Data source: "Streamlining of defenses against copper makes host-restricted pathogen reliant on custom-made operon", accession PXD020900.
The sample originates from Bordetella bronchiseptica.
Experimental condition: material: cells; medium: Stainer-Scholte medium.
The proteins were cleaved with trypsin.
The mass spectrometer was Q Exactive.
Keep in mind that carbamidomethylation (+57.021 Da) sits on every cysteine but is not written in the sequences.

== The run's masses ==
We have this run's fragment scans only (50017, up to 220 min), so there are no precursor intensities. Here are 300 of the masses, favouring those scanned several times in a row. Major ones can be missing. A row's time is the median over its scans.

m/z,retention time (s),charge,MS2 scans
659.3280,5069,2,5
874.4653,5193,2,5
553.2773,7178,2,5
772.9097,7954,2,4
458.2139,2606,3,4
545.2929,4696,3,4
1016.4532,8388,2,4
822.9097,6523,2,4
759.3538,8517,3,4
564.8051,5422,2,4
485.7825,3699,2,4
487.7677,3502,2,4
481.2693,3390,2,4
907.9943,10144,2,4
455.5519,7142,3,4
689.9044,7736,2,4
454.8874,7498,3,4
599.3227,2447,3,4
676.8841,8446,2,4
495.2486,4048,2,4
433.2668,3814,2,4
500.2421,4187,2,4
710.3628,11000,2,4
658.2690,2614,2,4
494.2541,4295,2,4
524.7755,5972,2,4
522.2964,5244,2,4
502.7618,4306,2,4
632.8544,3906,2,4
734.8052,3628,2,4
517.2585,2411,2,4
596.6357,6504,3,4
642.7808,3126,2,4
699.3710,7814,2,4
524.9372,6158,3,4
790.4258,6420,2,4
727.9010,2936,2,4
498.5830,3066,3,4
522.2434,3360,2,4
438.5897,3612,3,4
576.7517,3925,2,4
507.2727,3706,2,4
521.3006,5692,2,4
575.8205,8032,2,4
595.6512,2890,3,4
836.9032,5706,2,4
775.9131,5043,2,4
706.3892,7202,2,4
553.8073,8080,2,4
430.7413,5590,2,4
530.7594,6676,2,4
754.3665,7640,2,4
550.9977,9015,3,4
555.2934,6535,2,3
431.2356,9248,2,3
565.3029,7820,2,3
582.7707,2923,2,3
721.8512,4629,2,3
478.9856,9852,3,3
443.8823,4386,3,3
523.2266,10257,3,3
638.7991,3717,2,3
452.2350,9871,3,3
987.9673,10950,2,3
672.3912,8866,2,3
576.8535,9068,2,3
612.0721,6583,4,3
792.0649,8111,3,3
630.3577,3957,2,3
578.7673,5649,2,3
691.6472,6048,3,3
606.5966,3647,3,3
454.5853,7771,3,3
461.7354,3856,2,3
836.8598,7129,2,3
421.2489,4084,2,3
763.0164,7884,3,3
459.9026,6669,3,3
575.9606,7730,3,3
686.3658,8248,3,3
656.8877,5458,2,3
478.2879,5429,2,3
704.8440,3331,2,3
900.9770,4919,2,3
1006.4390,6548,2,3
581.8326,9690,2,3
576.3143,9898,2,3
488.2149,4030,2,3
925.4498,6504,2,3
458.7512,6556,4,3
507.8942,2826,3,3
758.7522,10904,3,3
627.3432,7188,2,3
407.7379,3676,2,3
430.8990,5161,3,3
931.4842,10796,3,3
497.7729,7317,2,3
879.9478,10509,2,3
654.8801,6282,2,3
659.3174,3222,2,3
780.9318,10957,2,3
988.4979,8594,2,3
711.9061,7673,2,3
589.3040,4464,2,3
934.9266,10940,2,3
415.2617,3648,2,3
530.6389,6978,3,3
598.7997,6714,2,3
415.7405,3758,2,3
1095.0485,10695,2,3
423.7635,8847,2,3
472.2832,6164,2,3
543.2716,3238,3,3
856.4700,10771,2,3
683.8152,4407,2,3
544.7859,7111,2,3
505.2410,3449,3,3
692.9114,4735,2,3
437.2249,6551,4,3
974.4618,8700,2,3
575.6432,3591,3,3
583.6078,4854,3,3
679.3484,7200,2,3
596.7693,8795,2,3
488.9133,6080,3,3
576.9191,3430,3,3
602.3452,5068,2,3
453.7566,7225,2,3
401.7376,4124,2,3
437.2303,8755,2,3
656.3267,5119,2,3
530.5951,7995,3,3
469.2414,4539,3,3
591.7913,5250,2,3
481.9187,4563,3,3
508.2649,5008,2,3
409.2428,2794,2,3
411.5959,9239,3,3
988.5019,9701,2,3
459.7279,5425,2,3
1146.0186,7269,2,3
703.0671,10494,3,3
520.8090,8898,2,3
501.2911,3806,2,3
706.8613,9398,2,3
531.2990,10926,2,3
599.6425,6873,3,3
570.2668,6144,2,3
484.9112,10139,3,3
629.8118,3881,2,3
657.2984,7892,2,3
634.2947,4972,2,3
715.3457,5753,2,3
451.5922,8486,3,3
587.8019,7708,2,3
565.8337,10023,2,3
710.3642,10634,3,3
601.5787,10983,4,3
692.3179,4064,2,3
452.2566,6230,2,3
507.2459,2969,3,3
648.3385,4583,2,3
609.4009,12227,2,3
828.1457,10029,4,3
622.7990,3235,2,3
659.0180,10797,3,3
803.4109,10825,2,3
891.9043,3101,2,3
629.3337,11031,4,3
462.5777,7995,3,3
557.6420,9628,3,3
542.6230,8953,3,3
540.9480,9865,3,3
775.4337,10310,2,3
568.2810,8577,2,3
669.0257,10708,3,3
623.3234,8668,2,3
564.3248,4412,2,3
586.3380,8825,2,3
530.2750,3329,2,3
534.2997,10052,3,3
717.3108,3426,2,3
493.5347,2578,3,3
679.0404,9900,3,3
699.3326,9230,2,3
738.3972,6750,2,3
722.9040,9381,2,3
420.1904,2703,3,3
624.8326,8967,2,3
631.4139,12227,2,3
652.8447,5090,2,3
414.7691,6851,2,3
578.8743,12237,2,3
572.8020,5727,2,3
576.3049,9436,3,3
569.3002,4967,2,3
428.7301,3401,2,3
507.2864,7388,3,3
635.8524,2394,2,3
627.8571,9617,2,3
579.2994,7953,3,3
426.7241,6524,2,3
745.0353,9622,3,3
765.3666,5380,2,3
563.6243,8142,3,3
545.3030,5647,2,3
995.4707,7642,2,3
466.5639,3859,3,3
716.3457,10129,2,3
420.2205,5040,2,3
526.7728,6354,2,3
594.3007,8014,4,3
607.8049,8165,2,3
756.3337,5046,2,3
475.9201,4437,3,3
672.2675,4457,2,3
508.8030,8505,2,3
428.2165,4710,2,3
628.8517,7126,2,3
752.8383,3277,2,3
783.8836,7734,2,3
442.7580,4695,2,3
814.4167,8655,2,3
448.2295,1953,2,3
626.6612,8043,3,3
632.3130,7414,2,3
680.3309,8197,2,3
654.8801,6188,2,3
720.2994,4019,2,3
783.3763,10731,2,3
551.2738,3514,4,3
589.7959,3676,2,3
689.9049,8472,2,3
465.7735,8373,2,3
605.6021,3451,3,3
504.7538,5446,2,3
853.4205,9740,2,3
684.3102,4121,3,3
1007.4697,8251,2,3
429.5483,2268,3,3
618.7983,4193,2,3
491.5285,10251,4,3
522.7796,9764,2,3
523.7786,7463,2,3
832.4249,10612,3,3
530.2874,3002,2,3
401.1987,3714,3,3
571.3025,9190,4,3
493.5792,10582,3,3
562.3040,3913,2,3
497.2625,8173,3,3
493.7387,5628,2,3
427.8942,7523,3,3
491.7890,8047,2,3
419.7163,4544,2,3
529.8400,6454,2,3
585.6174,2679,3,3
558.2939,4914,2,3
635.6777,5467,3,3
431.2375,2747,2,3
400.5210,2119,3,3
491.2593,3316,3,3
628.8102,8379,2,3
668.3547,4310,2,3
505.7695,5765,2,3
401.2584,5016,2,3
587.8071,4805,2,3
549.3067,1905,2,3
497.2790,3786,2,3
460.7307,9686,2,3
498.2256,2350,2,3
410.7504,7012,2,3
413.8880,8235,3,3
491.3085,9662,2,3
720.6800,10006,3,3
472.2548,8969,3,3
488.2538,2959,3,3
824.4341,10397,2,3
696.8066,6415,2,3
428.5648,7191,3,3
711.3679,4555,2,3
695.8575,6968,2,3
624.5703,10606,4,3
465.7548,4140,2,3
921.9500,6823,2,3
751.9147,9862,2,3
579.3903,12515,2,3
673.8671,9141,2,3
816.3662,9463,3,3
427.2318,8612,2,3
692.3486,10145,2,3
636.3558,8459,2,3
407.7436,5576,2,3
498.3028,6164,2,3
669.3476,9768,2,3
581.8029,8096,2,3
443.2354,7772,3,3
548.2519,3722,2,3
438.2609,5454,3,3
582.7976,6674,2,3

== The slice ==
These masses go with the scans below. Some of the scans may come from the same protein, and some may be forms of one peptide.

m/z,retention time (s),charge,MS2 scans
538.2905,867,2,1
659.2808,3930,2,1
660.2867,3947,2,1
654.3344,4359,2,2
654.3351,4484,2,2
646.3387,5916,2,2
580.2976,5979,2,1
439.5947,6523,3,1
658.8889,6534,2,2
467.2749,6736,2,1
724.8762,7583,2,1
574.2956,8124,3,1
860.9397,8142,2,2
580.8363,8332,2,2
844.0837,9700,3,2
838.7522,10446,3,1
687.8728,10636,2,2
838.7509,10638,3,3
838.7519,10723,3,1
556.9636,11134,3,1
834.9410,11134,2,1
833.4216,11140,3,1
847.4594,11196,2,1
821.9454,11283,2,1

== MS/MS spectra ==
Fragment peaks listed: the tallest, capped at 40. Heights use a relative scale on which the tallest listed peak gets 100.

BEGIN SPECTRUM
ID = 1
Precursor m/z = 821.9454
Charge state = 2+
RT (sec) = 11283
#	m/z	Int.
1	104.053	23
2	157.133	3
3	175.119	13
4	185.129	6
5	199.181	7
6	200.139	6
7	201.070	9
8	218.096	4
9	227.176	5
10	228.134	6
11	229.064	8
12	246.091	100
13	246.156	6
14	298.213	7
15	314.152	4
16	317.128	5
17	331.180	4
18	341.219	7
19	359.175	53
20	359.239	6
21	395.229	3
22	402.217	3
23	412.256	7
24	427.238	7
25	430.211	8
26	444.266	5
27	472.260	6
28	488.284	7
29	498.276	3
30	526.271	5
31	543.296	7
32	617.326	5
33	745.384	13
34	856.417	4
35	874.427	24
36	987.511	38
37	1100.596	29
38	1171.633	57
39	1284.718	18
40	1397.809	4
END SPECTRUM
Sequence: MNLIAILEQEEIAR
Confidence: 0.99
From: Large ribosomal subunit protein bL19 (rplS, Q7WGW8)
What each peak is:
| m/z | ion |
|---|---|
| 104.053 | immonium M |
| 157.133 | IA-CO internal |
| 175.119 | y1 |
| 185.129 | IA internal |
| 199.181 | LI-CO internal |
| 200.139 | NL-CO internal |
| 218.096 | a2 |
| 227.176 | LI internal |
| 228.134 | NL internal |
| 229.064 | b2-NH3 |
| 246.091 | b2 |
| 246.156 | y2 |
| 298.213 | LIA internal |
| 331.180 | a3 |
| 341.219 | NLI internal |
| 359.175 | b3 |
| 359.239 | y3 |
| 412.256 | NLIA internal |
| 444.266 | a4 |
| 472.260 | b4 |
| 488.284 | y4 |
| 526.271 | b5-NH3 |
| 543.296 | b5 |
| 617.326 | y5 |
| 745.384 | y6 |
| 856.417 | y7-H2O |
| 874.427 | y7 |
| 987.511 | y8 |
| 1100.596 | y9 |
| 1171.633 | y10 |
| 1284.718 | y11 |
| 1397.809 | y12 |

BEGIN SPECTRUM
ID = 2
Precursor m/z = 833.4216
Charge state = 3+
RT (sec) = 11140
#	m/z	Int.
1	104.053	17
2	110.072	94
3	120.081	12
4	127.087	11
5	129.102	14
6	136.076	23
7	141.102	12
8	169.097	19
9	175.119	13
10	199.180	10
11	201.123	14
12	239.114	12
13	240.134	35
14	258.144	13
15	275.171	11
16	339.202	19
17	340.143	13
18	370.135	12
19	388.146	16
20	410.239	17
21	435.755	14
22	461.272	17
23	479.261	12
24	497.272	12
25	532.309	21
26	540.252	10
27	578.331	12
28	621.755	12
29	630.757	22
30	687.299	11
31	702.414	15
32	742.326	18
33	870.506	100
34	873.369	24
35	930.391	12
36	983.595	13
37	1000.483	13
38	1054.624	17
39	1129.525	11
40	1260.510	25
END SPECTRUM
Sequence: GGGRPDMAMGGGTDLAALPAAVASVQK
Confidence: 0.99
From: Alanine--tRNA ligase (alaS, Q7WHL6)
What each peak is:
| m/z | ion |
|---|---|
| 104.053 | immonium M |
| 129.102 | y1-H2O |
| 141.102 | PA-CO internal |
| 169.097 | PA internal |
| 240.134 | PAA internal |
| 258.144 | y2-NH3 |
| 275.171 | y2 |
| 339.202 | PAAV internal |
| 410.239 | PAAVA internal |
| 435.755 | y9(2+) |
| 461.272 | y4 |
| 497.272 | PAAVAS internal |
| 532.309 | y5 |
| 540.252 | b6 |
| 621.755 | b14-H2O(2+) |
| 630.757 | b14(2+) |
| 687.299 | b15(2+) |
| 702.414 | y7 |
| 742.326 | b8 |
| 870.506 | y9 |
| 873.369 | b9 |
| 930.391 | b10 |
| 983.595 | y10 |
| 1054.624 | y11 |
| 1260.510 | b14 |

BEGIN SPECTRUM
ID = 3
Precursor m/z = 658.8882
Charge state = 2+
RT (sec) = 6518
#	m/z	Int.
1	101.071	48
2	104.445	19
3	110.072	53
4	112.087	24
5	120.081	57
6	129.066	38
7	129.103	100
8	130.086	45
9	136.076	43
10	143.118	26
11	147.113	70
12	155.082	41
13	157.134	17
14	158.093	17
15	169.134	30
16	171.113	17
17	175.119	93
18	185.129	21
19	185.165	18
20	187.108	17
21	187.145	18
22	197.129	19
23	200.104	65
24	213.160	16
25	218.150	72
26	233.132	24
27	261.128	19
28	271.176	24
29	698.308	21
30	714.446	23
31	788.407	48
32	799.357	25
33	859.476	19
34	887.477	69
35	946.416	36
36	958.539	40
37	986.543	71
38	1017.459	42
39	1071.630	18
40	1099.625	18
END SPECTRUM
Sequence: RVQAFEGVVIAK
Confidence: 0.90
From: Large ribosomal subunit protein bL19 (rplS, Q7WGW8)
What each peak is:
| m/z | ion |
|---|---|
| 101.071 | immonium Q |
| 112.087 | immonium R-NH3 |
| 120.081 | immonium F |
| 129.103 | y1-H2O |
| 130.086 | y1-NH3 |
| 147.113 | y1 |
| 218.150 | y2 |
| 788.407 | b7 |
| 859.476 | a8 |
| 887.477 | b8 |
| 986.543 | b9 |
| 1071.630 | a10 |
| 1099.625 | b10 |

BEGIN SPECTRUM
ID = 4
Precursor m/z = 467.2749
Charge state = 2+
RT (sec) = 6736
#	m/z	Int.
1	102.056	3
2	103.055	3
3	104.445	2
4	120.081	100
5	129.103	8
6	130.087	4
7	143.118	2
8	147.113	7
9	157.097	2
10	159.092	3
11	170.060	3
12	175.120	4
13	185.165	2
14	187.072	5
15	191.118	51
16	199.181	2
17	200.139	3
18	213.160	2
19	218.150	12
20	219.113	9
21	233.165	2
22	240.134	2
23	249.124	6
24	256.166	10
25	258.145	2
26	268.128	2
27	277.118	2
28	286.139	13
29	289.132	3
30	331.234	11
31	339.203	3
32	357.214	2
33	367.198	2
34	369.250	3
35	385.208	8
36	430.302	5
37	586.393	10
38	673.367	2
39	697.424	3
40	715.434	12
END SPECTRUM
Sequence: AFEGVVIAK
Confidence: 0.99
From: Large ribosomal subunit protein bL19 (rplS, Q7WGW8)
What each peak is:
| m/z | ion |
|---|---|
| 102.056 | immonium E |
| 120.081 | immonium F |
| 129.103 | y1-H2O |
| 130.087 | y1-NH3 |
| 147.113 | y1 |
| 157.097 | GV internal |
| 185.165 | VI-CO internal |
| 187.072 | EG internal |
| 191.118 | a2 |
| 200.139 | y2-H2O |
| 213.160 | VI internal |
| 218.150 | y2 |
| 219.113 | b2 |
| 249.124 | FE-CO internal |
| 256.166 | GVV internal |
| 268.128 | EGV-H2O internal |
| 277.118 | FE internal |
| 286.139 | EGV internal |
| 331.234 | y3 |
| 369.250 | GVVI internal |
| 385.208 | EGVV internal |
| 430.302 | y4 |
| 586.393 | y6 |
| 697.424 | y7-H2O |
| 715.434 | y7 |

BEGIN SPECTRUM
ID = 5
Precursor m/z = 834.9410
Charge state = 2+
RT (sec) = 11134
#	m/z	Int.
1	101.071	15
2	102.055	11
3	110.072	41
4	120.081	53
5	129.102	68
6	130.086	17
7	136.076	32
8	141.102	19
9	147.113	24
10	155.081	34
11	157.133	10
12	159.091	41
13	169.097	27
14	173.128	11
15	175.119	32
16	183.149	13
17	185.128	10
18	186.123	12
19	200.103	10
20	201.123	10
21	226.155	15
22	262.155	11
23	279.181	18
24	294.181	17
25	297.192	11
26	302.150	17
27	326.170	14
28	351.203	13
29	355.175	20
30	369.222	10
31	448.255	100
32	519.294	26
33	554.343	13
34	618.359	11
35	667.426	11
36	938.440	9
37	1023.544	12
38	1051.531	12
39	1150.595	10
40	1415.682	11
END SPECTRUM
Sequence: KPAWYYEIVAPGFK
Confidence: 0.99
From: Spore coat polysaccharide biosynthesis protein SpsC (L490_5008, A0ABR4RFR3)
What each peak is:
| m/z | ion |
|---|---|
| 102.055 | immonium E |
| 120.081 | immonium F |
| 129.102 | y1-H2O |
| 130.086 | y1-NH3 |
| 136.076 | immonium Y |
| 141.102 | PA-CO internal |
| 147.113 | y1 |
| 155.081 | PG internal |
| 159.091 | immonium W |
| 169.097 | PA internal |
| 226.155 | b2 |
| 279.181 | b3-H2O |
| 294.181 | y2 |
| 297.192 | b3 |
| 302.150 | PGF internal |
| 351.203 | y3 |
| 355.175 | PAW internal |
| 448.255 | y4 |
| 519.294 | y5 |
| 618.359 | y6 |
| 938.440 | b7 |
| 1023.544 | y9 |
| 1051.531 | b8 |
| 1150.595 | b9 |

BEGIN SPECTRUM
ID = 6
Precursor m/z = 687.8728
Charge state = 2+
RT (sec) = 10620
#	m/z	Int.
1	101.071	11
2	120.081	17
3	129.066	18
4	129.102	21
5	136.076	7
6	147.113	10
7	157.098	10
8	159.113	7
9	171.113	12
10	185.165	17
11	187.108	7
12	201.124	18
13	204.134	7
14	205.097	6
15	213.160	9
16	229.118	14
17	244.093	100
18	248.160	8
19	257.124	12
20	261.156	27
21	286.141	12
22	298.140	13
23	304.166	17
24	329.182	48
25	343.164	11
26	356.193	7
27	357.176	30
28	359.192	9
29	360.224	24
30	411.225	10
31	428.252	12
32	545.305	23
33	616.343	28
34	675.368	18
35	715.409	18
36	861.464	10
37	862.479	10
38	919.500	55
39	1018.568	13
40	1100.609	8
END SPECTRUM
Sequence: AGDLVGFVAGQVGGK
Confidence: 0.99
From: Alanine--tRNA ligase (alaS, Q7WHL6)
What each peak is:
| m/z | ion |
|---|---|
| 101.071 | a2 |
| 120.081 | immonium F |
| 129.066 | b2 |
| 129.102 | y1-H2O |
| 147.113 | y1 |
| 157.098 | VG internal |
| 171.113 | VA internal |
| 185.165 | LV-CO internal |
| 187.108 | y2-NH3 |
| 201.124 | DL-CO internal |
| 204.134 | y2 |
| 205.097 | GF internal |
| 213.160 | LV internal |
| 229.118 | DL internal |
| 244.093 | b3 |
| 257.124 | AGQ internal |
| 261.156 | y3 |
| 286.141 | GDL internal |
| 304.166 | VGF internal |
| 329.182 | a4 |
| 356.193 | VAGQ internal |
| 357.176 | b4 |
| 360.224 | y4 |
| 545.305 | y6 |
| 616.343 | y7 |
| 715.409 | y8 |
| 862.479 | y9 |
| 919.500 | y10 |
| 1018.568 | y11 |

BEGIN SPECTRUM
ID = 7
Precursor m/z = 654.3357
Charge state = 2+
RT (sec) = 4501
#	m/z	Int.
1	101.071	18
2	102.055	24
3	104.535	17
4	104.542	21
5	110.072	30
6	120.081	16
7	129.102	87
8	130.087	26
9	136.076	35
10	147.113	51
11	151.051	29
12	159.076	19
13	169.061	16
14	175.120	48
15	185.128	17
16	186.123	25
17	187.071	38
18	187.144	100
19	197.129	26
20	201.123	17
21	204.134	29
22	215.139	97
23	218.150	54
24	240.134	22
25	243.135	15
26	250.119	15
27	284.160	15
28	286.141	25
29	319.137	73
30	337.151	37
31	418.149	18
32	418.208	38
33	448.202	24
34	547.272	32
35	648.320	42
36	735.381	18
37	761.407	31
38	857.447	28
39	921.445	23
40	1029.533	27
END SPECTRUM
Sequence: TLATGEGGM[+15.9949]VVTR
Confidence: 0.90
From: Spore coat polysaccharide biosynthesis protein SpsC (L490_5008, A0ABR4RFR3)
What each peak is:
| m/z | ion |
|---|---|
| 102.055 | immonium E |
| 175.120 | y1 |
| 187.144 | a2 |
| 197.129 | b2-H2O |
| 215.139 | b2 |
| 547.272 | y11(2+) |
| 735.381 | y7 |
| 857.447 | y9-CH4SO |
| 921.445 | y9 |
| 1029.533 | y11-CH4SO |

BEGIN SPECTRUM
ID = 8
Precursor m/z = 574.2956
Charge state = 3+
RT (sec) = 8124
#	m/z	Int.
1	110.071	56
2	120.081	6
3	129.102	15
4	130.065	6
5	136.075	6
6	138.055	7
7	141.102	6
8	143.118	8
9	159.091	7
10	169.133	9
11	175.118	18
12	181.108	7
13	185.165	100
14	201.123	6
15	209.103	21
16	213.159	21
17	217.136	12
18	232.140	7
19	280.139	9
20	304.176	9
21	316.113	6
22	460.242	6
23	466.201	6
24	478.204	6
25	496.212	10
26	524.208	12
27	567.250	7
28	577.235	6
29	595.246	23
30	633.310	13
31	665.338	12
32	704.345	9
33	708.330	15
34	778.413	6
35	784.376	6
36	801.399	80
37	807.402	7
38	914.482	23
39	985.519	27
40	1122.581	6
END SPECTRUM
Sequence: VIEDAAHALPASWQGR
Confidence: 0.99
From: Spore coat polysaccharide biosynthesis protein SpsC (L490_5008, A0ABR4RFR3)
What each peak is:
| m/z | ion |
|---|---|
| 110.071 | immonium H |
| 159.091 | immonium W |
| 175.118 | y1 |
| 181.108 | AH-CO internal |
| 185.165 | a2 |
| 209.103 | AH internal |
| 213.159 | b2 |
| 232.140 | y2 |
| 280.139 | AAH internal |
| 316.113 | EDA internal |
| 633.310 | y5 |
| 704.345 | y6 |
| 784.376 | y7-NH3 |
| 801.399 | y7 |
| 807.402 | b8 |
| 914.482 | y8 |
| 985.519 | y9 |
| 1122.581 | y10 |

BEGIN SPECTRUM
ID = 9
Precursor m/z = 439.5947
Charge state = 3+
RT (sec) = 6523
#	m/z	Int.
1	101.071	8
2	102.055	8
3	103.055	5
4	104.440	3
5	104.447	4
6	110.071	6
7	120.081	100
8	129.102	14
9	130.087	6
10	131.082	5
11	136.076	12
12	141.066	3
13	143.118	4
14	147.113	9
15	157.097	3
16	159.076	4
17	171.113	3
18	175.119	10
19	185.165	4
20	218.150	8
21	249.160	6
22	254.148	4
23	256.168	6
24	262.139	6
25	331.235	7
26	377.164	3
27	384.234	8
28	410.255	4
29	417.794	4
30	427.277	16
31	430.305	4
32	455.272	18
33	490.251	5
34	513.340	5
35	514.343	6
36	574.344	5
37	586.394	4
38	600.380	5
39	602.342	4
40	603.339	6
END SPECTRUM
Relative to scan 4, the neutral mass is about 383.23 Da heavier. Recurring here: scan 4's y1, y2, y3, y4 and y6. Moved by the same mass: scan 4's b2 to 602.342 (b5 here).
Sequence: RVQAFEGVVIAK
Confidence: 0.99
From: Large ribosomal subunit protein bL19 (rplS, Q7WGW8)
What each peak is:
| m/z | ion |
|---|---|
| 101.071 | immonium Q |
| 102.055 | immonium E |
| 120.081 | immonium F |
| 129.102 | y1-H2O |
| 130.087 | y1-NH3 |
| 147.113 | y1 |
| 157.097 | GV internal |
| 218.150 | y2 |
| 256.168 | GVV internal |
| 331.235 | y3 |
| 384.234 | b3 |
| 427.277 | a4 |
| 430.305 | y4 |
| 455.272 | b4 |
| 574.344 | a5 |
| 586.394 | y6 |
| 602.342 | b5 |

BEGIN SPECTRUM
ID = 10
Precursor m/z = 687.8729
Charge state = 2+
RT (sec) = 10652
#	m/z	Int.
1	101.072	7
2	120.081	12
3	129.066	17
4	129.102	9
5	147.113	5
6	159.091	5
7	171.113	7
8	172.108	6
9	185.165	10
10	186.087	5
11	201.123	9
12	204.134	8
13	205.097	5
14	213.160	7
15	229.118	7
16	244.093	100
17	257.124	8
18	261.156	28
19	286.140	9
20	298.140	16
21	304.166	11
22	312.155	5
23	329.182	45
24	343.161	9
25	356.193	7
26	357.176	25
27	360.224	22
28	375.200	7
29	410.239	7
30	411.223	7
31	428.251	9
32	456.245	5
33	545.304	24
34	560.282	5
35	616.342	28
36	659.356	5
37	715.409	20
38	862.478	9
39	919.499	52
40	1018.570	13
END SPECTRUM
Same precursor as scan 6. Shared peaks include scan 6's y3, y4, y6, y7, y8, y9, y10 and y11.
Sequence: AGDLVGFVAGQVGGK
Confidence: 0.99
From: Alanine--tRNA ligase (alaS, Q7WHL6)
What each peak is:
| m/z | ion |
|---|---|
| 101.072 | a2 |
| 120.081 | immonium F |
| 129.066 | b2 |
| 129.102 | y1-H2O |
| 147.113 | y1 |
| 171.113 | VA internal |
| 185.165 | LV-CO internal |
| 186.087 | GQ internal |
| 201.123 | DL-CO internal |
| 204.134 | y2 |
| 205.097 | GF internal |
| 213.160 | LV internal |
| 229.118 | DL internal |
| 244.093 | b3 |
| 257.124 | AGQ internal |
| 261.156 | y3 |
| 286.140 | GDL internal |
| 304.166 | VGF internal |
| 329.182 | a4 |
| 356.193 | VAGQ internal |
| 357.176 | b4 |
| 360.224 | y4 |
| 375.200 | GFVA internal |
| 428.251 | a5 |
| 456.245 | b5 |
| 545.304 | y6 |
| 616.342 | y7 |
| 715.409 | y8 |
| 862.478 | y9 |
| 919.499 | y10 |
| 1018.570 | y11 |

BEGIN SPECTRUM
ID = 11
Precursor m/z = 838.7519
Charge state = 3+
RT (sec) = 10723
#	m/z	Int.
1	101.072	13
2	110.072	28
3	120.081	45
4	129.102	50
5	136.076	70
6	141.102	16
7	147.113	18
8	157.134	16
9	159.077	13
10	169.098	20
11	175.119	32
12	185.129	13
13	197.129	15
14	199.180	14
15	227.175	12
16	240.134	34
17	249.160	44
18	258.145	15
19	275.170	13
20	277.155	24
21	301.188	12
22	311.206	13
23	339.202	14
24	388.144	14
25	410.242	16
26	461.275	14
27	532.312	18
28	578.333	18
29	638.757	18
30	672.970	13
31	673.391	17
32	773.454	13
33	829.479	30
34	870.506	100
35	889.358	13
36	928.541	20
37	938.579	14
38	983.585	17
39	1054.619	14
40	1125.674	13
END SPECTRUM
Sequence: GGGRPDM[+15.9949]AMGGGTDLAALPAAVASVQK
Confidence: 0.50
Not ruled out: GGGRPDMAM[+15.9949]GGGTDLAALPAAVASVQK, 0.40
Positional isomers that this scan does not fully resolve.
From: Alanine--tRNA ligase (alaS, Q7WHL6)
What each peak is for the leading candidate:
| m/z | ion |
|---|---|
| 101.072 | immonium Q |
| 129.102 | y1-H2O |
| 147.113 | y1 |
| 240.134 | PAA internal |
| 258.145 | y2-NH3 |
| 275.170 | y2 |
| 339.202 | PAAV internal |
| 410.242 | PAAVA internal |
| 461.275 | y4 |
| 532.312 | y5 |
| 638.757 | b14(2+) |
| 773.454 | y8 |
| 870.506 | y9 |
| 889.358 | b9 |
| 983.585 | y10 |
| 1054.619 | y11 |
| 1125.674 | y12 |

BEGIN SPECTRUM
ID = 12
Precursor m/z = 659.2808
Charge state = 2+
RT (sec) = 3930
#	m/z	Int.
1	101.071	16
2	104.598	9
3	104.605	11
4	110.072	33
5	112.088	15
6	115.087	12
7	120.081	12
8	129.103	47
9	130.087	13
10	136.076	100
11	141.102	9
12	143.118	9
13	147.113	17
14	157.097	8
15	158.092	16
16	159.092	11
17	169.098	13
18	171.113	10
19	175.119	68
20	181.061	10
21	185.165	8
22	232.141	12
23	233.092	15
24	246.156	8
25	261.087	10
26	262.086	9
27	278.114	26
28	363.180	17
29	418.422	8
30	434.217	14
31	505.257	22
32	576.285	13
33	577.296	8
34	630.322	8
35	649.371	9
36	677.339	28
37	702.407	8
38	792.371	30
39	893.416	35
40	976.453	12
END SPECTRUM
Sequence: YNM[+15.9949]TDTAAAMGR
Confidence: 0.99
From: Spore coat polysaccharide biosynthesis protein SpsC (L490_5008, A0ABR4RFR3)
What each peak is:
| m/z | ion |
|---|---|
| 112.088 | immonium R-NH3 |
| 136.076 | immonium Y |
| 158.092 | y1-NH3 |
| 175.119 | y1 |
| 232.141 | y2 |
| 261.087 | b2-NH3 |
| 262.086 | NM[+15.9949] internal |
| 278.114 | b2 |
| 363.180 | y3 |
| 434.217 | y4 |
| 505.257 | y5 |
| 576.285 | y6 |
| 677.339 | y7 |
| 792.371 | y8 |
| 893.416 | y9 |
| 976.453 | y10-CH4SO |

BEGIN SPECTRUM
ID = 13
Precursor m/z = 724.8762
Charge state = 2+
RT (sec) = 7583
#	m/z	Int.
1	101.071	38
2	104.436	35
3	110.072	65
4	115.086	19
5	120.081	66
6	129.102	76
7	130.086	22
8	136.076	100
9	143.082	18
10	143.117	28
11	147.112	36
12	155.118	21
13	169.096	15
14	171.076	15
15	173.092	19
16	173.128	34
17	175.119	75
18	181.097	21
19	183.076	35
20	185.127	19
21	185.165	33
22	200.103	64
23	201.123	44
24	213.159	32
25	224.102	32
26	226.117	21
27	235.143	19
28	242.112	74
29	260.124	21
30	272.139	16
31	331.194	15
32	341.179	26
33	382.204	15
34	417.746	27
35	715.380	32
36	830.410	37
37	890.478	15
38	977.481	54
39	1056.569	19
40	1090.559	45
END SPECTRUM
Sequence: ASTVIFDNVAQQR
Confidence: 0.99
From: Cystathionine beta-lyase (metC_2, A0ABR4R8Y0)
What each peak is:
| m/z | ion |
|---|---|
| 101.071 | immonium Q |
| 120.081 | immonium F |
| 175.119 | y1 |
| 242.112 | b3-H2O |
| 260.124 | b3 |
| 341.179 | b4-H2O |
| 715.380 | y6 |
| 830.410 | y7 |
| 977.481 | y8 |
| 1090.559 | y9 |

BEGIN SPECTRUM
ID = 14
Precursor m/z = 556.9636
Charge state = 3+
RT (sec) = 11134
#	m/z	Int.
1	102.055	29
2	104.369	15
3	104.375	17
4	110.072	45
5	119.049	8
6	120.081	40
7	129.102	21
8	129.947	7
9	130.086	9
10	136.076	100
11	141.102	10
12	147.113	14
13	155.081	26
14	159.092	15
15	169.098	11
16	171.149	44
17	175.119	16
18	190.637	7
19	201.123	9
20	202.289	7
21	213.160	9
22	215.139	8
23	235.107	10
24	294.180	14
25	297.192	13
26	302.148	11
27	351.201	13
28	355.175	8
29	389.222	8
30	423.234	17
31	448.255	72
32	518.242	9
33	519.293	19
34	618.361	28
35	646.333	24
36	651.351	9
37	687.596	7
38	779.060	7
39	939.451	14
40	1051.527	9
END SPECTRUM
Same neutral mass as scan 5, in a different charge state and at about the same time. Recurring here: scan 5's b3, b8, y1, y2, y3, y4, y5 and y6.
Sequence: KPAWYYEIVAPGFK
Confidence: 0.99
From: Spore coat polysaccharide biosynthesis protein SpsC (L490_5008, A0ABR4RFR3)
What each peak is:
| m/z | ion |
|---|---|
| 102.055 | immonium E |
| 120.081 | immonium F |
| 129.102 | y1-H2O |
| 130.086 | y1-NH3 |
| 136.076 | immonium Y |
| 141.102 | PA-CO internal |
| 147.113 | y1 |
| 155.081 | PG internal |
| 159.092 | immonium W |
| 169.098 | PA internal |
| 213.160 | IV internal |
| 294.180 | y2 |
| 297.192 | b3 |
| 302.148 | PGF internal |
| 351.201 | y3 |
| 355.175 | PAW internal |
| 448.255 | y4 |
| 518.242 | PAWY internal |
| 519.293 | y5 |
| 618.361 | y6 |
| 646.333 | b5 |
| 1051.527 | b8 |

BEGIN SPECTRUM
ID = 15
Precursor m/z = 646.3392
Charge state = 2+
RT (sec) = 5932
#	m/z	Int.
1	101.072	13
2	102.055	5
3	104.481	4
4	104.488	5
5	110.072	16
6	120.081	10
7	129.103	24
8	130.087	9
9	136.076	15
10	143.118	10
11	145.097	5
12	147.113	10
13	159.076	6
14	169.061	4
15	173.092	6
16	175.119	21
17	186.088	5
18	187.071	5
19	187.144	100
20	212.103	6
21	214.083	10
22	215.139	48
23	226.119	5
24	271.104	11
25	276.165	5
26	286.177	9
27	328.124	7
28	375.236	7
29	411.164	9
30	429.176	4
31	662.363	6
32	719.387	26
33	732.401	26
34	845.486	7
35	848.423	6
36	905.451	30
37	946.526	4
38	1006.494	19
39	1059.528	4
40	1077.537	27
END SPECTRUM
Relative to scan 7, this peptide measures about 15.99 Da lighter. Shared peaks include that scan's b2 and y1. Shifted by that mass: that scan's y7 to 719.387, y9 to 905.451.
Sequence: TLATGEGGMVVTR
Confidence: 0.99
From: Spore coat polysaccharide biosynthesis protein SpsC (L490_5008, A0ABR4RFR3)
What each peak is:
| m/z | ion |
|---|---|
| 102.055 | immonium E |
| 145.097 | AT-CO internal |
| 159.076 | TG internal |
| 169.061 | GE-H2O internal |
| 173.092 | AT internal |
| 175.119 | y1 |
| 187.071 | GE internal |
| 187.144 | a2 |
| 215.139 | b2 |
| 276.165 | y2 |
| 286.177 | b3 |
| 375.236 | y3 |
| 662.363 | y6 |
| 719.387 | y7 |
| 848.423 | y8 |
| 905.451 | y9 |
| 1006.494 | y10 |
| 1059.528 | y11-H2O |
| 1077.537 | y11 |

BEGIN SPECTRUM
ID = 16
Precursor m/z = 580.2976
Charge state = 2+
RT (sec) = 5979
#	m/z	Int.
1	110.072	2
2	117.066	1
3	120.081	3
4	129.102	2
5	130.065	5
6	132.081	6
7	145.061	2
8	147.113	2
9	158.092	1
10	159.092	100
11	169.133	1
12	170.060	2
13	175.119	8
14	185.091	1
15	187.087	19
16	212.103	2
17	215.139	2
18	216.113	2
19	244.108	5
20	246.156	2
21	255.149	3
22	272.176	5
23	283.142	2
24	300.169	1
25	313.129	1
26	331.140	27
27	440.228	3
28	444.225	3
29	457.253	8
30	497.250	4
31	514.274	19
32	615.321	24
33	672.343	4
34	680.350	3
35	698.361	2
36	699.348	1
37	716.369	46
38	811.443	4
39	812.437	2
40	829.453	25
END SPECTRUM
Sequence: SGWLTTGPNAR
Confidence: 0.99
From: Spore coat polysaccharide biosynthesis protein SpsC (L490_5008, A0ABR4RFR3)
What each peak is:
| m/z | ion |
|---|---|
| 117.066 | a2 |
| 145.061 | b2 |
| 158.092 | y1-NH3 |
| 159.092 | immonium W |
| 175.119 | y1 |
| 212.103 | PN internal |
| 215.139 | LT internal |
| 216.113 | GW-CO internal |
| 244.108 | GW internal |
| 246.156 | y2 |
| 272.176 | WL-CO internal |
| 283.142 | PNA internal |
| 300.169 | WL internal |
| 313.129 | b3-H2O |
| 331.140 | b3 |
| 440.228 | y4-NH3 |
| 444.225 | b4 |
| 457.253 | y4 |
| 497.250 | y5-NH3 |
| 514.274 | y5 |
| 615.321 | y6 |
| 698.361 | y7-H2O |
| 699.348 | y7-NH3 |
| 716.369 | y7 |
| 811.443 | y8-H2O |
| 829.453 | y8 |

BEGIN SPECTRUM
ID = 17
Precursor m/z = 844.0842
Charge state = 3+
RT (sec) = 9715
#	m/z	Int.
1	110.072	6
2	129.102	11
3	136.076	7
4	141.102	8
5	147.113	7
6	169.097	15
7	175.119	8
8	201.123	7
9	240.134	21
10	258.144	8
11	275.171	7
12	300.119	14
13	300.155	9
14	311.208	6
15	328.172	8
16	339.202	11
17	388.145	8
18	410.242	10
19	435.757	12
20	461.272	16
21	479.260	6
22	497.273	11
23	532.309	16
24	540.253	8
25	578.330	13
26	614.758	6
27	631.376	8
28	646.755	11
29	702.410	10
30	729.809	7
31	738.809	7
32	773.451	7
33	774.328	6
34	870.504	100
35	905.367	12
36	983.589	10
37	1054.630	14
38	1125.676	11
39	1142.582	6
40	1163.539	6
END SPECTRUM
Against scan 2, this peptide measures about 31.99 Da heavier. Recurring here: scan 2's y2, y4, y5, y7, y9, y9(2+), y10 and y11. Shifted by that mass, divided by the ion's charge: scan 2's b9 to 905.367, b14(2+) to 646.755.
Sequence: GGGRPDM[+15.9949]AM[+15.9949]GGGTDLAALPAAVASVQK
Confidence: 0.99
From: Alanine--tRNA ligase (alaS, Q7WHL6)
What each peak is:
| m/z | ion |
|---|---|
| 129.102 | y1-H2O |
| 141.102 | PA-CO internal |
| 147.113 | y1 |
| 169.097 | PA internal |
| 240.134 | PAA internal |
| 258.144 | y2-NH3 |
| 275.171 | y2 |
| 300.155 | DLA internal |
| 328.172 | b4 |
| 339.202 | PAAV internal |
| 410.242 | PAAVA internal |
| 435.757 | y9(2+) |
| 461.272 | y4 |
| 497.273 | PAAVAS internal |
| 532.309 | y5 |
| 540.253 | b6 |
| 631.376 | y6 |
| 646.755 | b14(2+) |
| 702.410 | y7 |
| 729.809 | b16-H2O(2+) |
| 738.809 | b16(2+) |
| 773.451 | y8 |
| 774.328 | b17(2+) |
| 870.504 | y9 |
| 905.367 | b9 |
| 983.589 | y10 |
| 1054.630 | y11 |
| 1125.676 | y12 |

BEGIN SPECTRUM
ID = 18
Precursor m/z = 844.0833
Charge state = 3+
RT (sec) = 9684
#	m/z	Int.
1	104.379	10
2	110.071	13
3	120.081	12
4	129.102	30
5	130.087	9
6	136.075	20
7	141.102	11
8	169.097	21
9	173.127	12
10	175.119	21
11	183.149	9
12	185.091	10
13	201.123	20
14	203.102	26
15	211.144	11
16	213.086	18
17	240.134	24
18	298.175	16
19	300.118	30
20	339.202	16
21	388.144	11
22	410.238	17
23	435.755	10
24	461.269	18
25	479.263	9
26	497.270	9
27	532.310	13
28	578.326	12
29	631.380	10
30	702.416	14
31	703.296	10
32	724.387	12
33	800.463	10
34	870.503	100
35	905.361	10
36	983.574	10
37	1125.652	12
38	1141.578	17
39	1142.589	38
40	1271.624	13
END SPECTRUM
Same precursor as scan 17. Shared peaks include scan 17's y4, y5, y6, y7, y9, y9(2+), y10 and y12.
Sequence: GGGRPDM[+15.9949]AM[+15.9949]GGGTDLAALPAAVASVQK
Confidence: 0.90
From: Alanine--tRNA ligase (alaS, Q7WHL6)
What each peak is:
| m/z | ion |
|---|---|
| 129.102 | y1-H2O |
| 130.087 | y1-NH3 |
| 240.134 | PAA internal |
| 339.202 | PAAV internal |
| 410.238 | PAAVA internal |
| 435.755 | y9(2+) |
| 461.269 | y4 |
| 497.270 | PAAVAS internal |
| 532.310 | y5 |
| 631.380 | y6 |
| 702.416 | y7 |
| 703.296 | b15(2+) |
| 870.503 | y9 |
| 905.361 | b9 |
| 983.574 | y10 |
| 1125.652 | y12 |

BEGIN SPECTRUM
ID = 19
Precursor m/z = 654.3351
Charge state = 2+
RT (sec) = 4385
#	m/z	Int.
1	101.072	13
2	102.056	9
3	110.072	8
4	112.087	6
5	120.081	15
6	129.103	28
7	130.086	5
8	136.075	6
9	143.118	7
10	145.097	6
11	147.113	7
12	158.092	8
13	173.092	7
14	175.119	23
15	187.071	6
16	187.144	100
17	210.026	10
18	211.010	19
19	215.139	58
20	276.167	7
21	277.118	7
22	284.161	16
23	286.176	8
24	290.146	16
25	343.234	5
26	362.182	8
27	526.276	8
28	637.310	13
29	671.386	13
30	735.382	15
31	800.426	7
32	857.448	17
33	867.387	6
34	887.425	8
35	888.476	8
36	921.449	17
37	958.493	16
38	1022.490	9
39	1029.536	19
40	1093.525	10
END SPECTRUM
The same precursor as scan 7, but 2 min earlier. The peaks in common include scan 7's b2, y1, y7 and y9.
Sequence: TLATGEGGM[+15.9949]VVTR
Confidence: 0.99
From: Spore coat polysaccharide biosynthesis protein SpsC (L490_5008, A0ABR4RFR3)
What each peak is:
| m/z | ion |
|---|---|
| 102.056 | immonium E |
| 112.087 | immonium R-NH3 |
| 145.097 | AT-CO internal |
| 158.092 | y1-NH3 |
| 173.092 | AT internal |
| 175.119 | y1 |
| 187.071 | GE internal |
| 187.144 | a2 |
| 215.139 | b2 |
| 276.167 | y2 |
| 286.176 | b3 |
| 671.386 | y7-CH4SO |
| 735.382 | y7 |
| 800.426 | y8-CH4SO |
| 857.448 | y9-CH4SO |
| 921.449 | y9 |
| 958.493 | y10-CH4SO |
| 1022.490 | y10 |
| 1029.536 | y11-CH4SO |
| 1093.525 | y11 |

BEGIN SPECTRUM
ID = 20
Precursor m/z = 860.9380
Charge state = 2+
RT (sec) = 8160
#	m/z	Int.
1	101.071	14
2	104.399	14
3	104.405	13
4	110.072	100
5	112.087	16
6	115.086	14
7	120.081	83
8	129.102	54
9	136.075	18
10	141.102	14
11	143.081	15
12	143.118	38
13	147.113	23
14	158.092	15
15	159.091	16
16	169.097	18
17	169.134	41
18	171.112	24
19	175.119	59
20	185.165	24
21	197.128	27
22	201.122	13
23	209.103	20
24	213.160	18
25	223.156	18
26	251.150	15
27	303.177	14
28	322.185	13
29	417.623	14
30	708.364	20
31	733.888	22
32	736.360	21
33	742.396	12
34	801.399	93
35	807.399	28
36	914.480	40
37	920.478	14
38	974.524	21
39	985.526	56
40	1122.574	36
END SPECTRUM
Same neutral mass as scan 8, in a different charge state. The peaks in common include that scan's b2, b8, y1, y7, y8, y9 and y10.
Sequence: VIEDAAHALPASWQGR
Confidence: 0.90
From: Spore coat polysaccharide biosynthesis protein SpsC (L490_5008, A0ABR4RFR3)
What each peak is:
| m/z | ion |
|---|---|
| 101.071 | immonium Q |
| 110.072 | immonium H |
| 112.087 | immonium R-NH3 |
| 115.086 | AA-CO internal |
| 141.102 | PA-CO internal |
| 143.081 | AA internal |
| 158.092 | y1-NH3 |
| 159.091 | immonium W |
| 169.097 | PA internal |
| 175.119 | y1 |
| 185.165 | a2 |
| 209.103 | AH internal |
| 213.160 | b2 |
| 322.185 | HAL internal |
| 708.364 | a7 |
| 736.360 | b7 |
| 801.399 | y7 |
| 807.399 | b8 |
| 914.480 | y8 |
| 920.478 | b9 |
| 985.526 | y9 |
| 1122.574 | y10 |

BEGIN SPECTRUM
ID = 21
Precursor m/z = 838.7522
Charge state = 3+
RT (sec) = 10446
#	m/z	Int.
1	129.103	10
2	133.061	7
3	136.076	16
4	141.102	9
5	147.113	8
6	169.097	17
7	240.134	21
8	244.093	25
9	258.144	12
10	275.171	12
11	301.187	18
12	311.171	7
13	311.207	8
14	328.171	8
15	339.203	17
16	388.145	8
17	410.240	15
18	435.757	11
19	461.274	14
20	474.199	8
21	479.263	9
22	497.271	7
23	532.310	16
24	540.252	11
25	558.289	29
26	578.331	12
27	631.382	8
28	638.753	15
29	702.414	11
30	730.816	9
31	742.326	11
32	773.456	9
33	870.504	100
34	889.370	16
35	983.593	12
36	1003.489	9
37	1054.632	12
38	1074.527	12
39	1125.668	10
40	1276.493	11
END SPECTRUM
Compared with scan 18, this peptide measures about 15.99 Da lighter. The peaks in common include that scan's y4, y5, y6, y7, y9, y9(2+), y10 and y12. Shifted by that mass: that scan's b9 to 889.370.
Sequence: GGGRPDMAM[+15.9949]GGGTDLAALPAAVASVQK
Confidence: 0.90
Not ruled out: GGGRPDM[+15.9949]AMGGGTDLAALPAAVASVQK, 0.05
Positional isomers that this scan does not fully resolve.
From: Alanine--tRNA ligase (alaS, Q7WHL6)
What each peak is for the leading candidate:
| m/z | ion |
|---|---|
| 129.103 | y1-H2O |
| 141.102 | PA-CO internal |
| 147.113 | y1 |
| 169.097 | PA internal |
| 240.134 | PAA internal |
| 258.144 | y2-NH3 |
| 275.171 | y2 |
| 328.171 | b4 |
| 339.203 | PAAV internal |
| 410.240 | PAAVA internal |
| 435.757 | y9(2+) |
| 461.274 | y4 |
| 497.271 | PAAVAS internal |
| 532.310 | y5 |
| 540.252 | b6 |
| 631.382 | y6 |
| 638.753 | b14(2+) |
| 702.414 | y7 |
| 730.816 | b16(2+) |
| 742.326 | b8 |
| 773.456 | y8 |
| 870.504 | y9 |
| 889.370 | b9 |
| 983.593 | y10 |
| 1054.632 | y11 |
| 1125.668 | y12 |
| 1276.493 | b14 |

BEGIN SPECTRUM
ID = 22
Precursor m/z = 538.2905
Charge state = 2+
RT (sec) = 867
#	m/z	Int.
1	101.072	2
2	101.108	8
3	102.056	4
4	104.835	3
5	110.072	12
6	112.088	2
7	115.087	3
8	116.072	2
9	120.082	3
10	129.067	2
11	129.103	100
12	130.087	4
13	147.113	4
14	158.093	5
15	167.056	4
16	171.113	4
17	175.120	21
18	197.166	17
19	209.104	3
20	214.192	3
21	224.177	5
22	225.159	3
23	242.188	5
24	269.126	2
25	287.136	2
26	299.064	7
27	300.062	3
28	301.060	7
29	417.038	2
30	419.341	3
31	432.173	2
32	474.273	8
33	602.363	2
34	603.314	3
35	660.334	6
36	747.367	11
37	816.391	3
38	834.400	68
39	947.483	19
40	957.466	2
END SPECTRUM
Sequence: KISSGEAVER
Confidence: 0.99
From: Large ribosomal subunit protein bL19 (rplS, Q7WGW8)
What each peak is:
| m/z | ion |
|---|---|
| 101.108 | a1 |
| 102.056 | immonium E |
| 112.088 | immonium R-NH3 |
| 158.093 | y1-NH3 |
| 171.113 | AV internal |
| 175.120 | y1 |
| 214.192 | a2 |
| 224.177 | b2-H2O |
| 225.159 | b2-NH3 |
| 242.188 | b2 |
| 287.136 | y2-NH3 |
| 474.273 | y4 |
| 603.314 | y5 |
| 660.334 | y6 |
| 747.367 | y7 |
| 816.391 | y8-H2O |
| 834.400 | y8 |
| 947.483 | y9 |

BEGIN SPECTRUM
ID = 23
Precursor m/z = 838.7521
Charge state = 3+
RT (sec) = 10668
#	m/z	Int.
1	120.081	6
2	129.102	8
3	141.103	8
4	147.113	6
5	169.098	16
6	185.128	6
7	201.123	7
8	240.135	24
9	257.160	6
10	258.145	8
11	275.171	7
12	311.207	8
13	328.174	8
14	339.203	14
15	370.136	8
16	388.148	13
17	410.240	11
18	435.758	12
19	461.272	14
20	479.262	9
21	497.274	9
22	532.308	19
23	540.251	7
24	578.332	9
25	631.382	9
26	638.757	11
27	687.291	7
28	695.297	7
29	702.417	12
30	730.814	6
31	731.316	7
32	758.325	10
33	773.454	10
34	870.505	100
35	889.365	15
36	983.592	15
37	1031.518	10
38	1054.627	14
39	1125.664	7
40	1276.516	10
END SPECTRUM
The same precursor as scan 21, but 4 min later. A modification may sit on another residue here, which would move the fragments between the two sites. The peaks in common include scan 21's y6, y7, y8, y9, y9(2+), y10, y11 and y12.
Sequence: GGGRPDM[+15.9949]AMGGGTDLAALPAAVASVQK
Confidence: 0.99
From: Alanine--tRNA ligase (alaS, Q7WHL6)
What each peak is:
| m/z | ion |
|---|---|
| 129.102 | y1-H2O |
| 141.103 | PA-CO internal |
| 147.113 | y1 |
| 169.098 | PA internal |
| 185.128 | LA internal |
| 240.135 | PAA internal |
| 257.160 | y2-H2O |
| 258.145 | y2-NH3 |
| 275.171 | y2 |
| 328.174 | b4 |
| 339.203 | PAAV internal |
| 410.240 | PAAVA internal |
| 435.758 | y9(2+) |
| 461.272 | y4 |
| 497.274 | PAAVAS internal |
| 532.308 | y5 |
| 540.251 | b6 |
| 631.382 | y6 |
| 638.757 | b14(2+) |
| 687.291 | b7 |
| 695.297 | b15(2+) |
| 702.417 | y7 |
| 730.814 | b16(2+) |
| 731.316 | b16(2+) 13C |
| 758.325 | b8 |
| 773.454 | y8 |
| 870.505 | y9 |
| 889.365 | b9 |
| 983.592 | y10 |
| 1054.627 | y11 |
| 1125.664 | y12 |
| 1276.516 | b14 |

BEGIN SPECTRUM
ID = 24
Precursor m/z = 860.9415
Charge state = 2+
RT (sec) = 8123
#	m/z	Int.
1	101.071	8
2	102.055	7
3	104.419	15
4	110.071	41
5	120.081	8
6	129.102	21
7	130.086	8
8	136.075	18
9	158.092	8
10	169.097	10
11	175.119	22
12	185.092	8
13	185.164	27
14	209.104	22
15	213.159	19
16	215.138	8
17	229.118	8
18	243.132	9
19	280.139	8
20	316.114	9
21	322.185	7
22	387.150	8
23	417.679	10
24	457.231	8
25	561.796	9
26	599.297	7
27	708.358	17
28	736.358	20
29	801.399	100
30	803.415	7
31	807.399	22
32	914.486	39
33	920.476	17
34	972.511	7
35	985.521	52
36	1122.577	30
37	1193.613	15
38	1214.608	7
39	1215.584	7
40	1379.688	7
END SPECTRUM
Same neutral mass as scan 8, at another charge and at about the same time. The peaks in common include that scan's b2, b8, y1, y7, y8, y9 and y10.
Sequence: VIEDAAHALPASWQGR
Confidence: 0.99
From: Spore coat polysaccharide biosynthesis protein SpsC (L490_5008, A0ABR4RFR3)
What each peak is:
| m/z | ion |
|---|---|
| 101.071 | immonium Q |
| 102.055 | immonium E |
| 110.071 | immonium H |
| 158.092 | y1-NH3 |
| 169.097 | PA internal |
| 175.119 | y1 |
| 185.164 | a2 |
| 209.104 | AH internal |
| 213.159 | b2 |
| 215.138 | IE-CO internal |
| 243.132 | IE internal |
| 280.139 | AAH internal |
| 316.114 | EDA internal |
| 322.185 | HAL internal |
| 387.150 | EDAA internal |
| 457.231 | b4 |
| 561.796 | y10(2+) |
| 599.297 | b6 |
| 736.358 | b7 |
| 801.399 | y7 |
| 807.399 | b8 |
| 914.486 | y8 |
| 920.476 | b9 |
| 985.521 | y9 |
| 1122.577 | y10 |
| 1193.613 | y11 |
| 1379.688 | y13 |

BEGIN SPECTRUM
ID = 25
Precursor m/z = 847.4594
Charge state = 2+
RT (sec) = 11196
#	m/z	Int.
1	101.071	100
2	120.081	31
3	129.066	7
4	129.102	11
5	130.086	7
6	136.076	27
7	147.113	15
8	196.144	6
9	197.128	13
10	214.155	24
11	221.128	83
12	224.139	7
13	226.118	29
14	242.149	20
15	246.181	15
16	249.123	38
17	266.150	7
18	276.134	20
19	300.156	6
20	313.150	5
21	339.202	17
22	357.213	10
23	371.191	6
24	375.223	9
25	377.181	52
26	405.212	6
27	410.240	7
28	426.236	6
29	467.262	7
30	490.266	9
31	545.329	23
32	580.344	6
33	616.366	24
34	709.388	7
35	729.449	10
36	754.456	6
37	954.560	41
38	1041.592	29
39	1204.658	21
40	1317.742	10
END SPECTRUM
Sequence: TFQLYSPQIAGIEVK
Confidence: 0.99
From: Large ribosomal subunit protein bL19 (rplS, Q7WGW8)
What each peak is:
| m/z | ion |
|---|---|
| 101.071 | immonium Q |
| 120.081 | immonium F |
| 129.066 | AG internal |
| 129.102 | y1-H2O |
| 130.086 | y1-NH3 |
| 136.076 | immonium Y |
| 147.113 | y1 |
| 214.155 | QL-CO internal |
| 221.128 | a2 |
| 226.118 | PQ internal |
| 242.149 | QL internal |
| 246.181 | y2 |
| 249.123 | b2 |
| 276.134 | FQ internal |
| 300.156 | GIE internal |
| 313.150 | SPQ internal |
| 339.202 | PQI internal |
| 357.213 | y3-H2O |
| 371.191 | AGIE internal |
| 375.223 | y3 |
| 377.181 | b3 |
| 405.212 | QLY internal |
| 410.240 | PQIA internal |
| 426.236 | SPQI internal |
| 467.262 | PQIAG internal |
| 490.266 | b4 |
| 545.329 | y5 |
| 580.344 | PQIAGI internal |
| 616.366 | y6 |
| 729.449 | y7 |
| 954.560 | y9 |
| 1041.592 | y10 |
| 1204.658 | y11 |
| 1317.742 | y12 |

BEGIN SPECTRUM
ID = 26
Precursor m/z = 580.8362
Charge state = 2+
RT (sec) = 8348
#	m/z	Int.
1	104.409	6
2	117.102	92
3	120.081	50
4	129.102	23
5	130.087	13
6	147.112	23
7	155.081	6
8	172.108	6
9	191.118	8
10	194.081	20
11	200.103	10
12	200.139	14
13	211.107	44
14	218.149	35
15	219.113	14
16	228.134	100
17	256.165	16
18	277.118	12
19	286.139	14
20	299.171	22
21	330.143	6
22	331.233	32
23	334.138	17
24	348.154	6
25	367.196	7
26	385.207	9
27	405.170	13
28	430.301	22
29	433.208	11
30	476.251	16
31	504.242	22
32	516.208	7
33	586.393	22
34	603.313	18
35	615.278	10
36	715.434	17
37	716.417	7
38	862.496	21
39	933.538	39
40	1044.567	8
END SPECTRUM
Relative to scan 9, the neutral mass is about 156.10 Da lighter. Shared peaks include scan 9's y1, y2, y3, y4 and y6. Shifted by that mass: that scan's b3 to 228.134 (b2 here), b4 to 299.171 (b3 here).
Sequence: VQAFEGVVIAK
Confidence: 0.99
From: Large ribosomal subunit protein bL19 (rplS, Q7WGW8)
What each peak is:
| m/z | ion |
|---|---|
| 120.081 | immonium F |
| 129.102 | y1-H2O |
| 130.087 | y1-NH3 |
| 147.112 | y1 |
| 172.108 | QA-CO internal |
| 191.118 | AF-CO internal |
| 200.103 | QA internal |
| 200.139 | a2 |
| 211.107 | b2-NH3 |
| 218.149 | y2 |
| 219.113 | AF internal |
| 228.134 | b2 |
| 256.165 | GVV internal |
| 277.118 | FE internal |
| 286.139 | EGV internal |
| 299.171 | b3 |
| 330.143 | AFE-H2O internal |
| 331.233 | y3 |
| 334.138 | FEG internal |
| 348.154 | AFE internal |
| 385.207 | EGVV internal |
| 430.301 | y4 |
| 433.208 | FEGV internal |
| 586.393 | y6 |
| 615.278 | b6-NH3 |
| 715.434 | y7 |
| 862.496 | y8 |
| 933.538 | y9 |
| 1044.567 | y10-NH3 |

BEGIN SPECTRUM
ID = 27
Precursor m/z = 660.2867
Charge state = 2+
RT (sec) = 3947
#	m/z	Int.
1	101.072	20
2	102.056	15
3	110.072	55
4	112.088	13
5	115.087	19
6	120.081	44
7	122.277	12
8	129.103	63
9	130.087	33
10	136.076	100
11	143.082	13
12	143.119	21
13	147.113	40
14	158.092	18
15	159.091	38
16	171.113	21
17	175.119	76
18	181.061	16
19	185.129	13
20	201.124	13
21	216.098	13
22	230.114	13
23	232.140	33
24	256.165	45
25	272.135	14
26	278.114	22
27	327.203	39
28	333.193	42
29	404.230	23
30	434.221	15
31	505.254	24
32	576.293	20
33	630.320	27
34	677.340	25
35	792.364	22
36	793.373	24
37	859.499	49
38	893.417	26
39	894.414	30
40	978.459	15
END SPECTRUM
Sequence: YNM[+15.9949]TDTAAAMGR picked at isotope +2
Confidence: 0.99
From: Spore coat polysaccharide biosynthesis protein SpsC (L490_5008, A0ABR4RFR3)
What each peak is:
| m/z | ion |
|---|---|
| 112.088 | immonium R-NH3 |
| 136.076 | immonium Y |
| 158.092 | y1-NH3 |
| 175.119 | y1 |
| 232.140 | y2 |
| 278.114 | b2 |
| 434.221 | y4 |
| 505.254 | y5 |
| 576.293 | y6 |
| 677.340 | y7 |
| 792.364 | y8 |
| 793.373 | y8 13C |
| 893.417 | y9 |
| 894.414 | y9 13C |

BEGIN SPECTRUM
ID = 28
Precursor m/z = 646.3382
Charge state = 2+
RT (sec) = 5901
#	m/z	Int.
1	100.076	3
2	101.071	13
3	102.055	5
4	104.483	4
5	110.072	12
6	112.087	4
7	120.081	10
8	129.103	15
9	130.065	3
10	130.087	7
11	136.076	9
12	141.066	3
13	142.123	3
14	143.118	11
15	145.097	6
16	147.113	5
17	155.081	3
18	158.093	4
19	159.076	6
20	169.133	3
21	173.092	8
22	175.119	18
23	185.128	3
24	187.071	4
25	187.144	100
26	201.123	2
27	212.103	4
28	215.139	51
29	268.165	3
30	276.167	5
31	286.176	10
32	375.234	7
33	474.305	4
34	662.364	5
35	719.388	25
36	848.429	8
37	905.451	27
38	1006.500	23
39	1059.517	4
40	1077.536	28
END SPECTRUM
The same precursor as scan 15. Shared peaks include that scan's y2, y3, y6, y7, y8, y9, y10 and y11.
Sequence: TLATGEGGMVVTR
Confidence: 0.99
From: Spore coat polysaccharide biosynthesis protein SpsC (L490_5008, A0ABR4RFR3)
What each peak is:
| m/z | ion |
|---|---|
| 102.055 | immonium E |
| 112.087 | immonium R-NH3 |
| 141.066 | TG-H2O internal |
| 145.097 | AT-CO internal |
| 155.081 | AT-H2O internal |
| 158.093 | y1-NH3 |
| 159.076 | TG internal |
| 173.092 | AT internal |
| 175.119 | y1 |
| 185.128 | LA internal |
| 187.071 | GE internal |
| 187.144 | a2 |
| 201.123 | VT internal |
| 215.139 | b2 |
| 268.165 | b3-H2O |
| 276.167 | y2 |
| 286.176 | b3 |
| 375.234 | y3 |
| 474.305 | y4 |
| 662.364 | y6 |
| 719.388 | y7 |
| 848.429 | y8 |
| 905.451 | y9 |
| 1006.500 | y10 |
| 1059.517 | y11-H2O |
| 1077.536 | y11 |

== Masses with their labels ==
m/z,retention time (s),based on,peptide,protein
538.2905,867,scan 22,KISSGEAVER,rplS
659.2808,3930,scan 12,YNM[+15.9949]TDTAAAMGR,Spore coat polysaccharide biosynthesis protein SpsC (A0ABR4RFR3)
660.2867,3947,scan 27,YNM[+15.9949]TDTAAAMGR picked at isotope +2,Spore coat polysaccharide biosynthesis protein SpsC (A0ABR4RFR3)
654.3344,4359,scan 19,TLATGEGGM[+15.9949]VVTR,Spore coat polysaccharide biosynthesis protein SpsC (A0ABR4RFR3)
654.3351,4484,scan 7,TLATGEGGM[+15.9949]VVTR,Spore coat polysaccharide biosynthesis protein SpsC (A0ABR4RFR3)
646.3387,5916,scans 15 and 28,TLATGEGGMVVTR,Spore coat polysaccharide biosynthesis protein SpsC (A0ABR4RFR3)
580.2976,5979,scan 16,SGWLTTGPNAR,Spore coat polysaccharide biosynthesis protein SpsC (A0ABR4RFR3)
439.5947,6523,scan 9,RVQAFEGVVIAK,rplS
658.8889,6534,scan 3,RVQAFEGVVIAK,rplS
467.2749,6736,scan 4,AFEGVVIAK,rplS
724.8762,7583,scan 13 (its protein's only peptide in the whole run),ASTVIFDNVAQQR,Cystathionine beta-lyase (A0ABR4R8Y0) (rests on one peptide)
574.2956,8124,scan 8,VIEDAAHALPASWQGR,Spore coat polysaccharide biosynthesis protein SpsC (A0ABR4RFR3)
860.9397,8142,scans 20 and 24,VIEDAAHALPASWQGR,Spore coat polysaccharide biosynthesis protein SpsC (A0ABR4RFR3)
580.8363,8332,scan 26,VQAFEGVVIAK,rplS
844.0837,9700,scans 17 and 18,GGGRPDM[+15.9949]AM[+15.9949]GGGTDLAALPAAVASVQK,alaS
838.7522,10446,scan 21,GGGRPDMAM[+15.9949]GGGTDLAALPAAVASVQK (site uncertain),alaS
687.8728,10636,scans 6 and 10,AGDLVGFVAGQVGGK,alaS
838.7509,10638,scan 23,GGGRPDM[+15.9949]AMGGGTDLAALPAAVASVQK,alaS
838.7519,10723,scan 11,GGGRPDM[+15.9949]AMGGGTDLAALPAAVASVQK (site uncertain),alaS
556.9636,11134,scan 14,KPAWYYEIVAPGFK,Spore coat polysaccharide biosynthesis protein SpsC (A0ABR4RFR3)
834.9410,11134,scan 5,KPAWYYEIVAPGFK,Spore coat polysaccharide biosynthesis protein SpsC (A0ABR4RFR3)
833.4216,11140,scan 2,GGGRPDMAMGGGTDLAALPAAVASVQK,alaS
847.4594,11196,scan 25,TFQLYSPQIAGIEVK,rplS
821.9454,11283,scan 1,MNLIAILEQEEIAR,rplS

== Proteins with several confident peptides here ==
- Scans 1, 3, 4, 9, 22, 25 and 26: 6 peptides of Large ribosomal subunit protein bL19 (rplS, Q7WGW8). These scans cover residues 1-14, 43-54 and 67-91 of its 126 residues.
- Scans 2, 6, 10, 11, 17, 18, 21 and 23: 2 peptides of Alanine--tRNA ligase (alaS, Q7WHL6). These scans cover residues 827-868 of its 874 residues.
- Scans 5, 7, 8, 12, 14, 15, 16, 19, 20, 24, 27 and 28: 5 peptides of Spore coat polysaccharide biosynthesis protein SpsC (L490_5008, A0ABR4RFR3). These scans cover residues 26-36, 152-167, 186-198 and 226-251 of its 395 residues.